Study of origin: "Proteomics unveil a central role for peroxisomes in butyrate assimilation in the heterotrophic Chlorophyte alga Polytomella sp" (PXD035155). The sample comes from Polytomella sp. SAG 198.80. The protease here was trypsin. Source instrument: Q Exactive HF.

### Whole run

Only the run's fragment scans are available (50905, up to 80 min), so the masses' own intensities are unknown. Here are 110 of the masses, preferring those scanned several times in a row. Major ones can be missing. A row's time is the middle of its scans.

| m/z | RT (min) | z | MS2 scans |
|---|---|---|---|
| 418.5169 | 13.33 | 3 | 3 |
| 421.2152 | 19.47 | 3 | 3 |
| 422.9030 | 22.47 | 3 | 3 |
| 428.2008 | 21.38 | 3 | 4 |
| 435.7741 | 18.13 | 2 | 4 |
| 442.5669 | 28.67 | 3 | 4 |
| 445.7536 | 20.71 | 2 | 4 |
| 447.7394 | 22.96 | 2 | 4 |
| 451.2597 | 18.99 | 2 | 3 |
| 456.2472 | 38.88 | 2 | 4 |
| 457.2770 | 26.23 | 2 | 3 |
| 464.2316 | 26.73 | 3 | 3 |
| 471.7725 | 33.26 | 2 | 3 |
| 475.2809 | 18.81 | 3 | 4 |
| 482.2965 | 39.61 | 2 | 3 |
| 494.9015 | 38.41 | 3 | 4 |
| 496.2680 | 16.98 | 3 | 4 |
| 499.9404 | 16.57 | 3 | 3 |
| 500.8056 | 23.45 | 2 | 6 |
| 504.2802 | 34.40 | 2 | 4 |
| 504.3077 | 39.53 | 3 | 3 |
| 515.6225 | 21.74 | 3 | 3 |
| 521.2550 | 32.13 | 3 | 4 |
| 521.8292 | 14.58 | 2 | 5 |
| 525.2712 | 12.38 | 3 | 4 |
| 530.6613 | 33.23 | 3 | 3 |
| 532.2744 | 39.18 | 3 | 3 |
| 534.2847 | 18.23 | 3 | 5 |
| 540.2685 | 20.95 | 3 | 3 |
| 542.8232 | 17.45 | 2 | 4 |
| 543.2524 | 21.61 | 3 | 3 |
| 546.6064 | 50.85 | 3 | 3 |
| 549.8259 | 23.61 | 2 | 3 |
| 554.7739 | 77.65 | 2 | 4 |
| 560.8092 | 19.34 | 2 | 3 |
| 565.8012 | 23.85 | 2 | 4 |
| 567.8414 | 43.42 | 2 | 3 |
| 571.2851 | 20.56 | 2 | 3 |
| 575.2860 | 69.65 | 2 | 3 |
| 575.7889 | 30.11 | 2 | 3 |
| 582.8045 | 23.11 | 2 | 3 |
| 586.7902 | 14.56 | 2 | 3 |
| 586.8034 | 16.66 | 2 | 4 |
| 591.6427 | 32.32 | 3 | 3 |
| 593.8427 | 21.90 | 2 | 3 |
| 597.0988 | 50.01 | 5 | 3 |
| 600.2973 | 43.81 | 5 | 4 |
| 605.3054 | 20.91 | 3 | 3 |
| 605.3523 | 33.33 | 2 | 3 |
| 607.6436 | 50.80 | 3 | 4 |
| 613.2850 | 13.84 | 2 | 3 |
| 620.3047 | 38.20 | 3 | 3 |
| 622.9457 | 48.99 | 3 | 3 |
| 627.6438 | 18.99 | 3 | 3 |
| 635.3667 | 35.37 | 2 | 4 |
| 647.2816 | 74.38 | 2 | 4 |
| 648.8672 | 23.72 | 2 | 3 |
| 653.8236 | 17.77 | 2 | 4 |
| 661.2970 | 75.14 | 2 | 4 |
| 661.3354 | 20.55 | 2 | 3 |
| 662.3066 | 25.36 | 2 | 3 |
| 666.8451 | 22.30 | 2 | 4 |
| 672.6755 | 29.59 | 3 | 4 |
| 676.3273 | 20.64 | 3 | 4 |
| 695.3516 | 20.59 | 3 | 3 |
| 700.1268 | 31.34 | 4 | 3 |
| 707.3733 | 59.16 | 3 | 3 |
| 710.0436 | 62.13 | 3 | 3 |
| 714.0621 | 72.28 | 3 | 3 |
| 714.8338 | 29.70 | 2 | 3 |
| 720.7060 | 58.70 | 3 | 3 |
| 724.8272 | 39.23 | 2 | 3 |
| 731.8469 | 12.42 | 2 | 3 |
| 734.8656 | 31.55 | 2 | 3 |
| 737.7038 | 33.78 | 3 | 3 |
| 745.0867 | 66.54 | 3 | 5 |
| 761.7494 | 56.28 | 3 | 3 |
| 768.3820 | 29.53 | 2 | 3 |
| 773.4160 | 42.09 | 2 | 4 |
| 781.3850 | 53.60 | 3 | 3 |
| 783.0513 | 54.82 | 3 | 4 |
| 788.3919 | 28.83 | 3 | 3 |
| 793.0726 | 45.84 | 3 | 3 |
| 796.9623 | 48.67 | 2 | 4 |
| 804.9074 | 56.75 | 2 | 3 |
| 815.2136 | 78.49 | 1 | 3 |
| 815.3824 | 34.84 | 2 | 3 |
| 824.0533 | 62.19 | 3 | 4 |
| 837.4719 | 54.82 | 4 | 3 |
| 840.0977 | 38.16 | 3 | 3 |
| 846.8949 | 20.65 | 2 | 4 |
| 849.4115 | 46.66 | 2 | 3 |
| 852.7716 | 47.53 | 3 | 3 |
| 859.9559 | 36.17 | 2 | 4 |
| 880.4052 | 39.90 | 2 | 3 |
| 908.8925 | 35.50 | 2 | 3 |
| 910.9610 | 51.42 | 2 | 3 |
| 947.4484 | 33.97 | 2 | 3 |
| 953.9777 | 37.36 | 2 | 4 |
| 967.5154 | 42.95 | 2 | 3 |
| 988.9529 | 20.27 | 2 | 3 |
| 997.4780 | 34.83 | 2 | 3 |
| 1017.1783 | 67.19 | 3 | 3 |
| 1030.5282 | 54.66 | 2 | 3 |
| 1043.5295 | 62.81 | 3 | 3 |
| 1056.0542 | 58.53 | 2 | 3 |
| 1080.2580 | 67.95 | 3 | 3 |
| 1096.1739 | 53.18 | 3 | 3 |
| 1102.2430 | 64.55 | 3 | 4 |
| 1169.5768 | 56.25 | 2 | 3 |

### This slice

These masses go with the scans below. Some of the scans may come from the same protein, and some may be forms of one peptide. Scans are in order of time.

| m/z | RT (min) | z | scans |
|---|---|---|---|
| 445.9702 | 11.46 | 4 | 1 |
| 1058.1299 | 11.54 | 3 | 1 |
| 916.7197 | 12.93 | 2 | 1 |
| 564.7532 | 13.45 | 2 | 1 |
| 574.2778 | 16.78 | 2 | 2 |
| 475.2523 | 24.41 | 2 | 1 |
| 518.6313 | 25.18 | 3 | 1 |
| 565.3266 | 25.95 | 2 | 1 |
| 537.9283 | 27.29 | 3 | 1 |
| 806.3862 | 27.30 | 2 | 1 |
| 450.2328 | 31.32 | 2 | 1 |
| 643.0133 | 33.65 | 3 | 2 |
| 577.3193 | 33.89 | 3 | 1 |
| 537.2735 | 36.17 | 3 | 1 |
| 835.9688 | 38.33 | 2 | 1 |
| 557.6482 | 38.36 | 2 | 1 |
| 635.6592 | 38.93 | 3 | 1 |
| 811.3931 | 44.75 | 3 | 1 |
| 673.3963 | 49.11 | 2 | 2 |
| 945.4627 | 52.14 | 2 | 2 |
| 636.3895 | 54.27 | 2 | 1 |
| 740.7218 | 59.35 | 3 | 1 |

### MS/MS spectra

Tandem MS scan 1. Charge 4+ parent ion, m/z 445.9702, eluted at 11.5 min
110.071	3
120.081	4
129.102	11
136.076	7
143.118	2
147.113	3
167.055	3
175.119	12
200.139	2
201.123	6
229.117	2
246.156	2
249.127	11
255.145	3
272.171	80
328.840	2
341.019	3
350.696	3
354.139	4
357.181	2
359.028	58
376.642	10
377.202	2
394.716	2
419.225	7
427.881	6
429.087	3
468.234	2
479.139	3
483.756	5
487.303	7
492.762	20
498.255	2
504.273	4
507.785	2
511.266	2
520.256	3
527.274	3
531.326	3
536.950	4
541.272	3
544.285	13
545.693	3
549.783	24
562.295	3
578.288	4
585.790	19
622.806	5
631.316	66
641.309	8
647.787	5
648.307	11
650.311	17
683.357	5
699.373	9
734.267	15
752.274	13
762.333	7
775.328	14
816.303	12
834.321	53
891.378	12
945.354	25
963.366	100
Top candidate: unassigned

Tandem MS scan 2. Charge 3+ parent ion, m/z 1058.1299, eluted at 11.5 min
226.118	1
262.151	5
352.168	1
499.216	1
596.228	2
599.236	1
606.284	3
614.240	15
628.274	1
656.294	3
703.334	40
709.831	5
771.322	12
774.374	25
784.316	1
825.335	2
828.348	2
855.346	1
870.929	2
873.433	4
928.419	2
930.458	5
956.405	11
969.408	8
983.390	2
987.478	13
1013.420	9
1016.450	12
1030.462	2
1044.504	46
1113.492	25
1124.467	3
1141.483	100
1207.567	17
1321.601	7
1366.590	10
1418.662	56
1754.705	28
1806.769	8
Top candidate: TAPRDDDGQGQPQGSEDPNYGGGVAPGTADSR
Confidence: 0.99
Protein: non-specific serine/threonine protein kinase (PPAR00522_LOCUS7759, A0A7S0UWP0, Polytomella parva)
What each peak is:
262.15 y2 +SR
606.28 y6
703.33 y7 +P
352.17 y7++
774.37 y8 +A
873.43 y9 +V
930.46 y10 +G
987.48 y11 +G
1044.50 y12 +G
1207.57 y13 +Y
1321.60 y14 +N
1418.66 y15 +P
709.83 y15++
1806.77 y19
1016.45 y21++ +PQ
656.29 b6
771.32 b7 +D
828.35 b8 +G
956.41 b9 +Q
1013.42 b10 +G
1141.48 b11 +Q
1366.59 b13 +PQ
1754.71 b17
983.39 b19++ +PN
1124.47 b11-NH3
1113.49 a11
226.12 int. QP
499.22 int. PQGSE
599.24 int. PRDDD
614.24 int. PQGSED

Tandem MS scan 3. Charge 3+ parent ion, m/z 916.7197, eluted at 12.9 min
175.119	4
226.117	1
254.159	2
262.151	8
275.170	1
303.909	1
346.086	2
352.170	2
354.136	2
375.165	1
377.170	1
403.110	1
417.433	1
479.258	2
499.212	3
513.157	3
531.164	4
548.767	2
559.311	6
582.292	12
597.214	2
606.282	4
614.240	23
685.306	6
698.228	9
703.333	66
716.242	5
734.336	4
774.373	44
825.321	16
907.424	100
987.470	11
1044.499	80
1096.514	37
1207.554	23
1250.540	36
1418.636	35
Top candidate: DDDGQGQPQGSEDPNYGGGVAPGTADSR isolated at M+1
Confidence: 0.90
Protein: non-specific serine/threonine protein kinase (PPAR00522_LOCUS7759, A0A7S0UWP0, Polytomella parva)
What each peak is:
175.12 y1 +R
262.15 y2 +S
377.17 y3 +D
606.28 y6 +GTA
703.33 y7 +P
352.17 y7++
774.37 y8 +A
987.47 y11 +GGV
1044.50 y12 +G
1207.55 y13 +Y
1418.64 y15 +PN
346.09 b3 +DDD
403.11 b4 +G
531.16 b5 +Q
716.24 b7 +GQ
1250.54 y26-NH3++
513.16 b5-H2O
698.23 b7-H2O
226.12 int. QP
375.17 int. PNY
499.21 int. PQGSE
614.24 int. PQGSED

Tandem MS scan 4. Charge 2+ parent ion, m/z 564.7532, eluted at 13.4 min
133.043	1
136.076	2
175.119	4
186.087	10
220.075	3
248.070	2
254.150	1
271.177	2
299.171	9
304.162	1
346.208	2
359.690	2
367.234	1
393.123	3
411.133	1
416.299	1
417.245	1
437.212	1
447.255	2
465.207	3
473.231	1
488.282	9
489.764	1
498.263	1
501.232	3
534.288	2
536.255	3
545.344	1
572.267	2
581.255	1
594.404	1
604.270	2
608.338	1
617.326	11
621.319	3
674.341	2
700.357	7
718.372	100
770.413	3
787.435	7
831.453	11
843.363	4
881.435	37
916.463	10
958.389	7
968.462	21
Top candidate: C(+57.02)SYTEAIER
Confidence: 0.99
Protein: asparagine--tRNA ligase (PPAR00522_LOCUS4072, A0A7S0US18, Polytomella parva)
What each peak is:
175.12 y1 +R
304.16 y2 +E
417.25 y3 +I
488.28 y4 +A
617.33 y5 +E
718.37 y6 +T
359.69 y6++
881.44 y7 +Y
968.46 y8 +S
248.07 b2 +C(+57.02)S
411.13 b3 +Y
700.36 y6-H2O
393.12 b3-H2O
133.04 a1
220.08 a2
136.08 immonium Y

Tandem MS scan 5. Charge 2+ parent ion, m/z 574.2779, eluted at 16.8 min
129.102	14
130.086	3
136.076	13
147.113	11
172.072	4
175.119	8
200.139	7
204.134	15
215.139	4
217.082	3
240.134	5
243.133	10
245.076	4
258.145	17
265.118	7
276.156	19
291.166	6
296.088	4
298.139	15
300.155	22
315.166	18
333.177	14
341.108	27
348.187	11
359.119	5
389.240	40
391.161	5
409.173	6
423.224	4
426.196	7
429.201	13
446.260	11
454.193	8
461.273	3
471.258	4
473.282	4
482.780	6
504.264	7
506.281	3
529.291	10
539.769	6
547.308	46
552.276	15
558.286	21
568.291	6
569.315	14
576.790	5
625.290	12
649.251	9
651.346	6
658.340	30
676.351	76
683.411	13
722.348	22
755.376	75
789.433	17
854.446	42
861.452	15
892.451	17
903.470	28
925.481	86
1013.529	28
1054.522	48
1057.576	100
Top candidate: EDNLETLEGK
Confidence: 0.99
Protein: asparagine--tRNA ligase (PPAR00522_LOCUS4072, A0A7S0US18, Polytomella parva)
What each peak is:
147.11 y1 +K
204.13 y2 +G
333.18 y3 +E
446.26 y4 +L
547.31 y5 +T
676.35 y6 +E
789.43 y7 +L
903.47 y8 +N
245.08 b2 +ED
359.12 b3 +N
129.10 y1-H2O
130.09 y1-NH3
315.17 y3-H2O
658.34 y6-H2O
341.11 b3-H2O
454.19 b4-H2O
217.08 a2
300.16 int. LEG

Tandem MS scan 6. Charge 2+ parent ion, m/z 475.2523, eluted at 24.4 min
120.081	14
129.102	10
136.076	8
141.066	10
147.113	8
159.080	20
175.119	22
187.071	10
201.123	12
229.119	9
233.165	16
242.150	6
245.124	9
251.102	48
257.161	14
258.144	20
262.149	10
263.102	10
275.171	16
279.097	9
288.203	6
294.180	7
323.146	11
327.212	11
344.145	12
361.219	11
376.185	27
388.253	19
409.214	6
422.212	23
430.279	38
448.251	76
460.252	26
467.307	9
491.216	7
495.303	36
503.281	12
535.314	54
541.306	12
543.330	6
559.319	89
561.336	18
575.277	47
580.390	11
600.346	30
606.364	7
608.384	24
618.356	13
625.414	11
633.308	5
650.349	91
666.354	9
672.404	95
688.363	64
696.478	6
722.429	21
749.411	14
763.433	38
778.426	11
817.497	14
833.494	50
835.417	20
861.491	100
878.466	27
Top candidate: ADLDFIQK
Confidence: 0.99
Protein: asparagine--tRNA ligase (PPAR00522_LOCUS4072, A0A7S0US18, Polytomella parva)
What each peak is:
147.11 y1 +K
275.17 y2 +Q
388.25 y3 +I
650.35 y5 +DF
763.43 y6 +L
878.47 y7 +D
187.07 b2 +AD
129.10 y1-H2O
257.16 y2-H2O
258.14 y2-NH3
120.08 immonium F

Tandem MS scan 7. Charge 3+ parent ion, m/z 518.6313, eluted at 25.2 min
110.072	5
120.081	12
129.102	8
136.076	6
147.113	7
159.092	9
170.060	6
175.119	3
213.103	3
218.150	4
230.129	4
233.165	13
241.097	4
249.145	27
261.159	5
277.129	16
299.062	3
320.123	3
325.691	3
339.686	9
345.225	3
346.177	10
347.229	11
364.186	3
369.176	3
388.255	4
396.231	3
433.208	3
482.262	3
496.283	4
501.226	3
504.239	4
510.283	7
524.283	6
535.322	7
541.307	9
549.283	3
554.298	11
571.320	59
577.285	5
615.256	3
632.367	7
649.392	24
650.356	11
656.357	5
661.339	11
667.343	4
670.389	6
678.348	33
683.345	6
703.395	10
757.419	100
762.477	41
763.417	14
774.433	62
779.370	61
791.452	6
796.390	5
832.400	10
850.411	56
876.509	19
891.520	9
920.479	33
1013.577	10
Top candidate: KANQVHIIDFGLAK
Confidence: 0.99
Protein: non-specific serine/threonine protein kinase (PPAR00522_LOCUS7759, A0A7S0UWP0, Polytomella parva)
What each peak is:
147.11 y1 +K
218.15 y2 +A
388.26 y4 +GL
535.32 y5 +F
650.36 y6 +D
876.51 y8 +II
1013.58 y9 +H
541.31 b5
339.69 b6++ +H
791.45 b7 +I
396.23 b7++
510.28 b9++ +ID
129.10 y1-H2O
524.28 b5-NH3
661.34 b6-NH3
774.43 b7-NH3
320.12 int. DFG
433.21 int. IDFG
110.07 immonium H
120.08 immonium F

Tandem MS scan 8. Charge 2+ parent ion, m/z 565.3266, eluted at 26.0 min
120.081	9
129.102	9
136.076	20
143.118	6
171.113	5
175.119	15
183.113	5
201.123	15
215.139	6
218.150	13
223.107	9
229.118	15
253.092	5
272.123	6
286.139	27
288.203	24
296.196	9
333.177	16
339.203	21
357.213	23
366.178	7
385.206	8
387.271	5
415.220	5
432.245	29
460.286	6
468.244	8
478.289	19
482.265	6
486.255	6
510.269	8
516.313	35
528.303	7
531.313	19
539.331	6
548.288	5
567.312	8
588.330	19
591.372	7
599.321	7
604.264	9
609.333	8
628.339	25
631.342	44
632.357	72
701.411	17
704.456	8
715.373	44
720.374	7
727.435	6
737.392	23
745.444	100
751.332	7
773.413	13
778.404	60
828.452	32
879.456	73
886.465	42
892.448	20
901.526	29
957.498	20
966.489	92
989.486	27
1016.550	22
Top candidate: LDGVITVVDAK
Confidence: 0.99
Protein: CobW C-terminal domain-containing protein (PPAR00522_LOCUS6472, A0A7S0YDA2, Polytomella parva)
What each peak is:
218.15 y2 +AK
333.18 y3 +D
432.25 y4 +V
531.31 y5 +V
632.36 y6 +T
745.44 y7 +I
901.53 y9 +GV
1016.55 y10 +D
229.12 b2 +LD
286.14 b3 +G
385.21 b4 +V
129.10 y1-H2O
415.22 y4-NH3
727.44 y7-H2O
201.12 a2
357.21 a4
272.12 int. DGV
Probably co-isolated: YSTFDEVIR, charge 2, m/z 565.28; its peaks: y1 175.12, y2 288.20, y3 387.27, y4 516.31, y5 631.34, y6 778.40, y7 879.46, y8 966.49

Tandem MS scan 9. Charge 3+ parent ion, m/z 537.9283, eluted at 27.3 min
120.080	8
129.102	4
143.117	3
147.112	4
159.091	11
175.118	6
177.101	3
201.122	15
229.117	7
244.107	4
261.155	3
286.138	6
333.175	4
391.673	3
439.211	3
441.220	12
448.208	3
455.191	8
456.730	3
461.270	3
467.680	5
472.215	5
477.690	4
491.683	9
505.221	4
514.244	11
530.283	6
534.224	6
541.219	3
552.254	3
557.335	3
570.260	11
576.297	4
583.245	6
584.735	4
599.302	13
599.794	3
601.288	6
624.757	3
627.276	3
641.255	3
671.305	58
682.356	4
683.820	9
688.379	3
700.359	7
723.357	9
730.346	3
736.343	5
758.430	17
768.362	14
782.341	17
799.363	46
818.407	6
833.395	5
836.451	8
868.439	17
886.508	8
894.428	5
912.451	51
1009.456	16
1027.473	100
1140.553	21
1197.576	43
Top candidate: VEWGIDLQTEHER
Confidence: 0.99
Protein: asparagine--tRNA ligase (PPAR00522_LOCUS4072, A0A7S0US18, Polytomella parva)
What each peak is:
175.12 y1 +R
441.22 y3 +HE
570.26 y4 +E
671.31 y5 +T
799.36 y6 +Q
912.45 y7 +L
456.73 y7++
1027.47 y8 +D
514.24 y8++
1140.55 y9 +I
1197.58 y10 +G
599.30 y10++
229.12 b2 +VE
472.22 b4 +WG
552.25 y4-H2O
782.34 y6-NH3
391.67 y6-NH3++
894.43 y7-H2O
1009.46 y8-H2O
683.82 y11-NH3++
201.12 a2
244.11 int. WG
286.14 int. GID
159.09 immonium W

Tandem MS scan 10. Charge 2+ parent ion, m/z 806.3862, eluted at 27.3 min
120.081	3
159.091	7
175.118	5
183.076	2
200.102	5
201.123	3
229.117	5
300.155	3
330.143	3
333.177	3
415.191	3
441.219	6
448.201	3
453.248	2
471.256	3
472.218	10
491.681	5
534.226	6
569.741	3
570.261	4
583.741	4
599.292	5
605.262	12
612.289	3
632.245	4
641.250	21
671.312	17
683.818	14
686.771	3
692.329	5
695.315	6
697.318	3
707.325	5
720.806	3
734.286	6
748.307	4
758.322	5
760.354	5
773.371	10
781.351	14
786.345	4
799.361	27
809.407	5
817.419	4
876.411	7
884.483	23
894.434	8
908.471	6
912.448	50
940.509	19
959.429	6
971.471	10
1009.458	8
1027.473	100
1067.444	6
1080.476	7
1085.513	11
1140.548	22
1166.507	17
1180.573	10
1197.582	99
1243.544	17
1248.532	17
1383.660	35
The same neutral mass as scan 9, in a different charge state and at about the same time. Recurring here: scan 9's y4, y5, y6, y7, y8, y9, y10 and y10++.
Top candidate: VEWGIDLQTEHER
Confidence: 0.90
Protein: asparagine--tRNA ligase (PPAR00522_LOCUS4072, A0A7S0US18, Polytomella parva)
What each peak is:
175.12 y1 +R
441.22 y3 +HE
570.26 y4 +E
671.31 y5 +T
799.36 y6 +Q
912.45 y7 +L
1027.47 y8 +D
1140.55 y9 +I
1197.58 y10 +G
599.29 y10++
1383.66 y11 +W
692.33 y11++
229.12 b2 +VE
415.19 b3 +W
472.22 b4 +G
781.35 y6-H2O
894.43 y7-H2O
1009.46 y8-H2O
683.82 y11-NH3++
201.12 a2
159.09 immonium W

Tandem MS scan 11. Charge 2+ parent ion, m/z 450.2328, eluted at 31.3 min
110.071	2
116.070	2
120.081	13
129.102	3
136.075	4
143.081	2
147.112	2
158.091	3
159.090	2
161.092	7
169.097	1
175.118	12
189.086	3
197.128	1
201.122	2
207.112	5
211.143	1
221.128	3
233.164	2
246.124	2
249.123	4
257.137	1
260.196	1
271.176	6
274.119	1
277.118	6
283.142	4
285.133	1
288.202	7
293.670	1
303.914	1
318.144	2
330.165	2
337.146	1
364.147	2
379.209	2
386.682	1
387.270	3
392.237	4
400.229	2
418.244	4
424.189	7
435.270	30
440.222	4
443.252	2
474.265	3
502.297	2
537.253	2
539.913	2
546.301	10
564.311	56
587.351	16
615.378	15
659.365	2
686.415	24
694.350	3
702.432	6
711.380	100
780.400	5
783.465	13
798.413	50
Top candidate: TSFEFLR
Confidence: 0.99
Protein: asparagine--tRNA ligase (PPAR00522_LOCUS4072, A0A7S0US18, Polytomella parva)
What each peak is:
175.12 y1 +R
288.20 y2 +L
435.27 y3 +F
564.31 y4 +E
711.38 y5 +F
798.41 y6 +S
189.09 b2 +TS
158.09 y1-NH3
271.18 y2-NH3
418.24 y3-NH3
546.30 y4-H2O
694.35 y5-NH3
780.40 y6-H2O
318.14 b3-H2O
161.09 a2
249.12 int. FE-CO
277.12 int. FE
364.15 int. SFE
120.08 immonium F
Probably co-isolated: LPALDVIR, charge 2, m/z 448.78; its peaks: b2 211.14, y3 387.27, y4 502.30, y5 615.38, y6 686.42, y7 783.47

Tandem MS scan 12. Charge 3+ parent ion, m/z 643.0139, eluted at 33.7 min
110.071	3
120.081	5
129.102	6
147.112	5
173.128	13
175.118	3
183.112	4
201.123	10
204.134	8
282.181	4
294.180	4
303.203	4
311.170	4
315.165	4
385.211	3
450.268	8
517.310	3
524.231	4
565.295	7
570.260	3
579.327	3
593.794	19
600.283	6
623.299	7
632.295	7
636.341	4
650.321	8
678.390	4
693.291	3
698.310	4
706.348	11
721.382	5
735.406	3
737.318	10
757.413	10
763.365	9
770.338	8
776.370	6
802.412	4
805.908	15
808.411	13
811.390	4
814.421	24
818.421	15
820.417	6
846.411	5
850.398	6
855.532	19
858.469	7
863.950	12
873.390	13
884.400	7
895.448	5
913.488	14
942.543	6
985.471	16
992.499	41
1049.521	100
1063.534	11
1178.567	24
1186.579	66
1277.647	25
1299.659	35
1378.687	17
Top candidate: VTVNTILHGPSSGVDFVGK
Confidence: 0.99
Protein: asparagine--tRNA ligase (PPAR00522_LOCUS4072, A0A7S0US18, Polytomella parva)
What each peak is:
147.11 y1 +K
204.13 y2 +G
303.20 y3 +V
450.27 y4 +F
565.30 y5 +D
721.38 y7 +GV
808.41 y8 +S
895.45 y9 +S
992.50 y10 +P
1049.52 y11 +G
1186.58 y12 +H
593.79 y12++
1299.66 y13 +L
814.42 y16++ +NTI
863.95 y17++ +V
201.12 b2 +VT
129.10 y1-H2O
805.91 y16-NH3++
183.11 b2-H2O
282.18 b3-H2O
173.13 a2
315.17 int. TVN
110.07 immonium H
120.08 immonium F

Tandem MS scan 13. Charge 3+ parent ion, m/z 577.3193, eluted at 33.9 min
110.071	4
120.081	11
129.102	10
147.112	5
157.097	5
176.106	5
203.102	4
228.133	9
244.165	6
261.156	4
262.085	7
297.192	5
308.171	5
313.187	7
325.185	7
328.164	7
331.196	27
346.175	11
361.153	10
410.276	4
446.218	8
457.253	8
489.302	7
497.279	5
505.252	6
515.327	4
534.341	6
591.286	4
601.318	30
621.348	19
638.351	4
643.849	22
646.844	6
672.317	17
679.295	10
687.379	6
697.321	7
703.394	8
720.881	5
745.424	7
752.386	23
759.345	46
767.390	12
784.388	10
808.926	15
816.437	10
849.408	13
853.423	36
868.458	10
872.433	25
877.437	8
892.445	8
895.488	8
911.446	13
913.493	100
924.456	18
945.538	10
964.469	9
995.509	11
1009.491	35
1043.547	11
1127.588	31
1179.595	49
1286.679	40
Top candidate: LGGPLIGIHISPEDPSK
Confidence: 0.99
Protein: Anaphase-promoting complex subunit 4 WD40 domain-containing protein (PPAR00522_LOCUS3386, A0A7S0UR52, Polytomella parva)
What each peak is:
147.11 y1 +K
331.20 y3 +PS
446.22 y4 +D
672.32 y6 +PE
759.35 y7 +S
872.43 y8 +I
1009.49 y9 +H
505.25 y9++
1179.60 y11 +GI
646.84 y12++ +I
808.93 y16++
228.13 b3 +LGG
325.19 b4 +P
129.10 y1-H2O
313.19 y3-H2O
157.10 y3-H2O++
297.19 a4
308.17 int. GIH
110.07 immonium H

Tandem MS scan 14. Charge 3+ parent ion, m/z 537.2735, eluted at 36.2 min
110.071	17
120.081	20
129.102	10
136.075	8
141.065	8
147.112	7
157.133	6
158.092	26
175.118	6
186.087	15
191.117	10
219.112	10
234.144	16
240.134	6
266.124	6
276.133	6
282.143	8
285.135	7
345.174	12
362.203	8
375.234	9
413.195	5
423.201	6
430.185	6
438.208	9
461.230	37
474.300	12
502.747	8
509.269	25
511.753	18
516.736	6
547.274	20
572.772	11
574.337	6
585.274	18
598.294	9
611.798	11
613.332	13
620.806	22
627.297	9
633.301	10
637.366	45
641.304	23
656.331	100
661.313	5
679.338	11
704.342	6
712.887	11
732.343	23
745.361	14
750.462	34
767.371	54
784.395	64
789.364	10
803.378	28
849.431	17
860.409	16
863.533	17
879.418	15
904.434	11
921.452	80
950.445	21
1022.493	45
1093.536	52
Top candidate: NALAFATHQFFQSK
Confidence: 0.99
Protein: asparagine--tRNA ligase (PPAR00522_LOCUS4072, A0A7S0US18, Polytomella parva)
What each peak is:
147.11 y1 +K
234.14 y2 +S
362.20 y3 +Q
509.27 y4 +F
656.33 y5 +F
784.40 y6 +Q
921.45 y7 +H
461.23 y7++
1022.49 y8 +T
511.75 y8++
1093.54 y9 +A
547.27 y9++
620.81 y10++ +F
186.09 b2 +NA
129.10 y1-H2O
345.17 y3-NH3
767.37 y6-NH3
904.43 y7-NH3
502.75 y8-H2O++
611.80 y10-H2O++
282.14 b3-NH3
158.09 a2
191.12 int. AF-CO
219.11 int. AF
266.12 int. HQ
276.13 int. QF
423.20 int. QFF
438.21 int. ATHQ
110.07 immonium H
120.08 immonium F

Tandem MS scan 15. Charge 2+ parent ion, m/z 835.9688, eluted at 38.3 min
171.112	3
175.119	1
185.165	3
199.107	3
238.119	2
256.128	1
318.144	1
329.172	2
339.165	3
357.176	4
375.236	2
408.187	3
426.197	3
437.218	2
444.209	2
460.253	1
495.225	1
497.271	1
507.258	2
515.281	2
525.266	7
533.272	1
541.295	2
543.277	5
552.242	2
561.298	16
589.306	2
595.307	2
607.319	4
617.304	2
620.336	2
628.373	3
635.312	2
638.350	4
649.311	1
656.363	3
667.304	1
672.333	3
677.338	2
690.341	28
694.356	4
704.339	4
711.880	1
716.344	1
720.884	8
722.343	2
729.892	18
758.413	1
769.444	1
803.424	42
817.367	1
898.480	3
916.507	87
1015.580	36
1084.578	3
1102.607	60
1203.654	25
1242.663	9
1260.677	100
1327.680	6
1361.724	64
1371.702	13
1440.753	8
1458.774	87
Top candidate: LVPTGTSVLIEGELSR
Confidence: 0.99
Protein: asparagine--tRNA ligase (PPAR00522_LOCUS4072, A0A7S0US18, Polytomella parva)
What each peak is:
175.12 y1 +R
375.24 y3 +LS
561.30 y5 +GE
690.34 y6 +E
803.42 y7 +I
916.51 y8 +L
1015.58 y9 +V
1102.61 y10 +S
1203.65 y11 +T
1260.68 y12 +G
1361.72 y13 +T
1458.77 y14 +P
729.89 y14++
656.36 b7
672.33 y6-H2O
1242.66 y12-H2O
720.88 y14-H2O++
638.35 b7-H2O
185.17 a2
171.11 int. PT-CO
199.11 int. PT
238.12 int. PTG-H2O
256.13 int. PTG
357.18 int. PTGT
444.21 int. PTGTS
543.28 int. PTGTSV

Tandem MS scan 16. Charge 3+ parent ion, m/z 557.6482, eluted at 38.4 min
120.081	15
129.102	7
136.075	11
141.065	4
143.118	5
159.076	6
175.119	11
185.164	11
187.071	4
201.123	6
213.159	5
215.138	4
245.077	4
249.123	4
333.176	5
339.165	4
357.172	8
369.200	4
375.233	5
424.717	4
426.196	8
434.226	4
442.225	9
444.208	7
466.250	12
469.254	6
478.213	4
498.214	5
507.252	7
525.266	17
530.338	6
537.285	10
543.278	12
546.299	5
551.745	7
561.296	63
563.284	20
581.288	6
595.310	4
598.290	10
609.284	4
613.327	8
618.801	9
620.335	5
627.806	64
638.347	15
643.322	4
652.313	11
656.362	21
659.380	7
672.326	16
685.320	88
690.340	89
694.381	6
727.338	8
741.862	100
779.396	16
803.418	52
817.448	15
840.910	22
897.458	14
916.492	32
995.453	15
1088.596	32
The same neutral mass as scan 15, in a different charge state and at about the same time. The peaks in common include scan 15's b7, y1, y3, y5, y6 and y7.
Top candidate: LVPTGTSVLIEGELSR
Confidence: 0.99
Protein: asparagine--tRNA ligase (PPAR00522_LOCUS4072, A0A7S0US18, Polytomella parva)
What each peak is:
175.12 y1 +R
375.23 y3 +LS
561.30 y5 +GE
690.34 y6 +E
803.42 y7 +I
213.16 b2 +LV
656.36 b7
672.33 y6-H2O
638.35 b7-H2O
185.16 a2
444.21 int. PTGTS
543.28 int. PTGTSV

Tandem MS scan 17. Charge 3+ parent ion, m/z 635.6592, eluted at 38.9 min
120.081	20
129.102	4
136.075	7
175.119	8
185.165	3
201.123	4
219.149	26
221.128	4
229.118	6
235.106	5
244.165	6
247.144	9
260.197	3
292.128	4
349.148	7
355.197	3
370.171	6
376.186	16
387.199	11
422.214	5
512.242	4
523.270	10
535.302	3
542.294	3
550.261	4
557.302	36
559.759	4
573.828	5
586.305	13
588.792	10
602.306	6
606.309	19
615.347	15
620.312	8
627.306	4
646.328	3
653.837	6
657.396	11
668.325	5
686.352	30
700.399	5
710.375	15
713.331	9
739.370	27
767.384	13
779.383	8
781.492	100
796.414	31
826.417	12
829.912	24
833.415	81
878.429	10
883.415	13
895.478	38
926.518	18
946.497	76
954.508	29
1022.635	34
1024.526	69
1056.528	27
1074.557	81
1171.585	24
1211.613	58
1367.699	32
Top candidate: FVYQGVHQIFEGLPDR
Confidence: 0.99
Protein: CobW C-terminal domain-containing protein (PPAR00522_LOCUS6472, A0A7S0YDA2, Polytomella parva)
What each peak is:
175.12 y1 +R
387.20 y3 +PD
557.30 y5 +GL
686.35 y6 +E
833.42 y7 +F
946.50 y8 +I
1074.56 y9 +Q
1211.61 y10 +H
606.31 y10++
1367.70 y12 +GV
829.91 y14++ +YQ
247.14 b2 +FV
370.17 y3-NH3
739.37 y13-H2O++
219.15 a2
292.13 int. YQ
349.15 int. YQG
422.21 int. QGVH
120.08 immonium F
136.08 immonium Y

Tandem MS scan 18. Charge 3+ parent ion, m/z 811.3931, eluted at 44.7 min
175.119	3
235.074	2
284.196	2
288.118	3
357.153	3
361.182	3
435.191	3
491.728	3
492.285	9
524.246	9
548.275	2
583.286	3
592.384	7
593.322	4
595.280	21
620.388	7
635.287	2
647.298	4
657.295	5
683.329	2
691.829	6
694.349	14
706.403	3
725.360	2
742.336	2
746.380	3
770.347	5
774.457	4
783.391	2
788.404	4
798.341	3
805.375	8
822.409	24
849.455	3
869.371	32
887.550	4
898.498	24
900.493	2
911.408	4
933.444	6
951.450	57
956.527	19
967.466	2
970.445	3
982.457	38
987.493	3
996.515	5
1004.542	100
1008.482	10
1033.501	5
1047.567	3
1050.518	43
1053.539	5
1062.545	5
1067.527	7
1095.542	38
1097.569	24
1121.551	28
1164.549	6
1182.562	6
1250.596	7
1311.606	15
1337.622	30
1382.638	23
Top candidate: AGEERNPDLISEAVEQVAYADR
Confidence: 0.99
Protein: CobW C-terminal domain-containing protein (PPAR00522_LOCUS6472, A0A7S0YDA2, Polytomella parva)
What each peak is:
175.12 y1 +R
361.18 y3 +AD
524.25 y4 +Y
595.28 y5 +A
694.35 y6 +V
822.41 y7 +Q
951.45 y8 +E
1050.52 y9 +V
1121.55 y10 +A
1250.60 y11 +E
1337.62 y12 +S
657.30 b6
869.37 b8 +PD
435.19 b8++
982.46 b9 +L
491.73 b9++
1095.54 b10 +I
548.28 b10++
1182.56 b11 +S
1311.61 b12 +E
1382.64 b13 +A
691.83 b13++
933.44 y8-H2O
1033.50 y9-NH3
1164.55 b11-H2O
647.30 b12-H2O++
288.12 int. SEA

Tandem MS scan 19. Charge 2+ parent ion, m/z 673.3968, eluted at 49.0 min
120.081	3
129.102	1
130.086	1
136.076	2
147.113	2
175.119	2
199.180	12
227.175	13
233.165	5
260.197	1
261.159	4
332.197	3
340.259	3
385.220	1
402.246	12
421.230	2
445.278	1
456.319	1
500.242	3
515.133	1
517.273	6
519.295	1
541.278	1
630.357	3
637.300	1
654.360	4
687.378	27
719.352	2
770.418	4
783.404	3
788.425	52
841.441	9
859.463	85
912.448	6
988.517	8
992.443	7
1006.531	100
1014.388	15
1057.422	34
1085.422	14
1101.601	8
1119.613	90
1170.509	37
Top candidate: LILFATGLDNIR
Confidence: 0.99
Protein: asparagine--tRNA ligase (PPAR00522_LOCUS4072, A0A7S0US18, Polytomella parva)
What each peak is:
175.12 y1 +R
402.25 y3 +NI
517.27 y4 +D
630.36 y5 +L
687.38 y6 +G
788.43 y7 +T
859.46 y8 +A
1006.53 y9 +F
1119.61 y10 +L
227.18 b2 +LI
340.26 b3 +L
385.22 y3-NH3
500.24 y4-NH3
770.42 y7-H2O
421.23 y8-H2O++
988.52 y9-H2O
1101.60 y10-H2O
199.18 a2
233.17 int. LF-CO
261.16 int. LF
332.20 int. LFA
445.28 int. ILFA
120.08 immonium F

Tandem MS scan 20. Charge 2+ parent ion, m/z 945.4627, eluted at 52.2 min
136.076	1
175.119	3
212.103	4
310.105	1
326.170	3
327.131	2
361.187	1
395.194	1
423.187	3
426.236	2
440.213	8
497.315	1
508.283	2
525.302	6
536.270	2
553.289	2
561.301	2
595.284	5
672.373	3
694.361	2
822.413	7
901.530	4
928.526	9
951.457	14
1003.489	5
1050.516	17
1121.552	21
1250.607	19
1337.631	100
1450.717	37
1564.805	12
Against scan 18, this peptide measures about 542.25 Da lighter. Recurring here: that scan's y5, y6, y7, y8, y9, y10, y11 and y12. Shifted by that mass: that scan's b8 to 327.13 (b3 here), b9 to 440.21 (b4 here), b10 to 553.29 (b5 here).
Top candidate: NPDLISEAVEQVAYADR
Confidence: 0.99
Protein: CobW C-terminal domain-containing protein (PPAR00522_LOCUS6472, A0A7S0YDA2, Polytomella parva)
What each peak is:
175.12 y1 +R
361.19 y3 +AD
595.28 y5 +AY
694.36 y6 +V
822.41 y7 +Q
951.46 y8 +E
1050.52 y9 +V
1121.55 y10 +A
1250.61 y11 +E
1337.63 y12 +S
1450.72 y13 +I
212.10 b2 +NP
327.13 b3 +D
440.21 b4 +L
553.29 b5 +I
310.11 b3-NH3
423.19 b4-NH3
536.27 b5-NH3
525.30 a5
326.17 int. PDL
136.08 immonium Y

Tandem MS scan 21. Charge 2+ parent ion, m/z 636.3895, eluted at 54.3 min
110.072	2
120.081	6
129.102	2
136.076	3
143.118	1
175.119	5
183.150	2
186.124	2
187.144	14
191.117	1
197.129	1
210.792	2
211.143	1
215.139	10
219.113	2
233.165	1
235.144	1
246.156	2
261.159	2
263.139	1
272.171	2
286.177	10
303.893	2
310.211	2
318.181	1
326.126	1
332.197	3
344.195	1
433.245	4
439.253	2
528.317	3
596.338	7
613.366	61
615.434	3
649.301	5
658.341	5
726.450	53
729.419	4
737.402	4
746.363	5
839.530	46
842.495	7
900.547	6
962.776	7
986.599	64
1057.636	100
Top candidate: TLAFIIPVIER
Confidence: 0.99
Protein: RNA helicase (PPAR00522_LOCUS215, A0A7S0ULS1, Polytomella parva)
What each peak is:
175.12 y1 +R
613.37 y5
726.45 y6 +I
839.53 y7 +I
986.60 y8 +F
1057.64 y9 +A
215.14 b2 +TL
286.18 b3 +A
433.25 b4 +F
596.34 y5-NH3
197.13 b2-H2O
528.32 b5-H2O
187.14 a2
183.15 int. IP-CO
191.12 int. AF-CO
211.14 int. IP
219.11 int. AF
233.17 int. FI-CO
261.16 int. FI
310.21 int. IPV
332.20 int. LAF
439.25 int. PVIE
120.08 immonium F

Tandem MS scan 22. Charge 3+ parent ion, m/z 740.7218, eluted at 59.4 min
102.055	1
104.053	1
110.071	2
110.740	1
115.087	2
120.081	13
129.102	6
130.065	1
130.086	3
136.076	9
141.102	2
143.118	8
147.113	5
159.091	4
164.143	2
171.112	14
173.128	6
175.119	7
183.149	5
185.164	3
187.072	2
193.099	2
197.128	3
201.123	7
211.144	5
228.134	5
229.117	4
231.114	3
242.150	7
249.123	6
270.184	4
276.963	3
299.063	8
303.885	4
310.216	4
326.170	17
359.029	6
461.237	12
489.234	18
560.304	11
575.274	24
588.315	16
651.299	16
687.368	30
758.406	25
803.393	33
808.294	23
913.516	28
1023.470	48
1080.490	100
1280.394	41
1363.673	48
Top candidate: AVVPIDYVLGIGGYDINNAEK
Confidence: 0.99
Protein: CobW C-terminal domain-containing protein (PPAR00522_LOCUS6472, A0A7S0YDA2, Polytomella parva)
What each peak is:
147.11 y1 +K
461.24 y4 +NAE
575.27 y5 +N
803.39 y7 +DI
1023.47 y9 +GY
1080.49 y10 +G
1363.67 y13 +LGI
171.11 b2 +AV
270.18 b3 +V
758.41 b7
129.10 y1-H2O
130.09 y1-NH3
143.12 a2
183.15 int. PI-CO
197.13 int. VP
201.12 int. ID-CO
211.14 int. PI
228.13 int. IN
229.12 int. ID
326.17 int. PID
489.23 int. PIDY
102.06 immonium E
136.08 immonium Y

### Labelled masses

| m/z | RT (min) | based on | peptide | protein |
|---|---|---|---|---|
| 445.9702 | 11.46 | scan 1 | not assigned | - |
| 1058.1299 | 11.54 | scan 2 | TAPRDDDGQGQPQGSEDPNYGGGVAPGTADSR | non-specific serine/threonine protein kinase (A0A7S0UWP0) |
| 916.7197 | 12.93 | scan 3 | DDDGQGQPQGSEDPNYGGGVAPGTADSR isolated at M+1 | non-specific serine/threonine protein kinase (A0A7S0UWP0) |
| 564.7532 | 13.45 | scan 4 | C(+57.02)SYTEAIER | asparagine--tRNA ligase (A0A7S0US18) |
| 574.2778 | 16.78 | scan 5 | EDNLETLEGK | asparagine--tRNA ligase (A0A7S0US18) |
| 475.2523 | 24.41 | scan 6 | ADLDFIQK | asparagine--tRNA ligase (A0A7S0US18) |
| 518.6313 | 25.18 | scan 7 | KANQVHIIDFGLAK | non-specific serine/threonine protein kinase (A0A7S0UWP0) |
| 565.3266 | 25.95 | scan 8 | LDGVITVVDAK | CobW C-terminal domain-containing protein (A0A7S0YDA2) |
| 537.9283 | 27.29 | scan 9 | VEWGIDLQTEHER | asparagine--tRNA ligase (A0A7S0US18) |
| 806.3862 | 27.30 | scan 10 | VEWGIDLQTEHER | asparagine--tRNA ligase (A0A7S0US18) |
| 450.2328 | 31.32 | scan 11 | TSFEFLR | asparagine--tRNA ligase (A0A7S0US18) |
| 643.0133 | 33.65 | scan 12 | VTVNTILHGPSSGVDFVGK | asparagine--tRNA ligase (A0A7S0US18) |
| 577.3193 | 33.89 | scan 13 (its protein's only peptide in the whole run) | LGGPLIGIHISPEDPSK | Anaphase-promoting complex subunit 4 WD40 domain-containing protein (A0A7S0UR52) (rests on one peptide) |
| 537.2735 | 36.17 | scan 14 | NALAFATHQFFQSK | asparagine--tRNA ligase (A0A7S0US18) |
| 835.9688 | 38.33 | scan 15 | LVPTGTSVLIEGELSR | asparagine--tRNA ligase (A0A7S0US18) |
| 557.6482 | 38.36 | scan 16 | LVPTGTSVLIEGELSR | asparagine--tRNA ligase (A0A7S0US18) |
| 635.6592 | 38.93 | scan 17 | FVYQGVHQIFEGLPDR | CobW C-terminal domain-containing protein (A0A7S0YDA2) |
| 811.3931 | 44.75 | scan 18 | AGEERNPDLISEAVEQVAYADR | CobW C-terminal domain-containing protein (A0A7S0YDA2) |
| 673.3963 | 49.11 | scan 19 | LILFATGLDNIR | asparagine--tRNA ligase (A0A7S0US18) |
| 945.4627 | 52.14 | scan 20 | NPDLISEAVEQVAYADR | CobW C-terminal domain-containing protein (A0A7S0YDA2) |
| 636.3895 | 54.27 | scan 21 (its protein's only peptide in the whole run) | TLAFIIPVIER | RNA helicase (A0A7S0ULS1) (rests on one peptide) |
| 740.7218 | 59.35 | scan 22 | AVVPIDYVLGIGGYDINNAEK | CobW C-terminal domain-containing protein (A0A7S0YDA2) |

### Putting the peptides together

- Scans 2, 3 and 7: 3 peptides of non-specific serine/threonine protein kinase (PPAR00522_LOCUS7759, A0A7S0UWP0, Polytomella parva). These scans cover residues 143-156 and 307-338 of its 343 residues.
- Scans 4, 5, 6, 9, 10, 11, 12, 14, 15, 16 and 19: 9 peptides of asparagine--tRNA ligase (PPAR00522_LOCUS4072, A0A7S0US18, Polytomella parva). These scans cover residues 88-106, 157-172, 206-212, 232-245, 447-454, 475-483, 499-511, 565-574 and 609-620 of its 634 residues.
- Scans 8, 17, 18, 20 and 22: 5 peptides of CobW C-terminal domain-containing protein (PPAR00522_LOCUS6472, A0A7S0YDA2, Polytomella parva). These scans cover residues 182-192, 210-231, 267-287 and 420-435 of its 484 residues.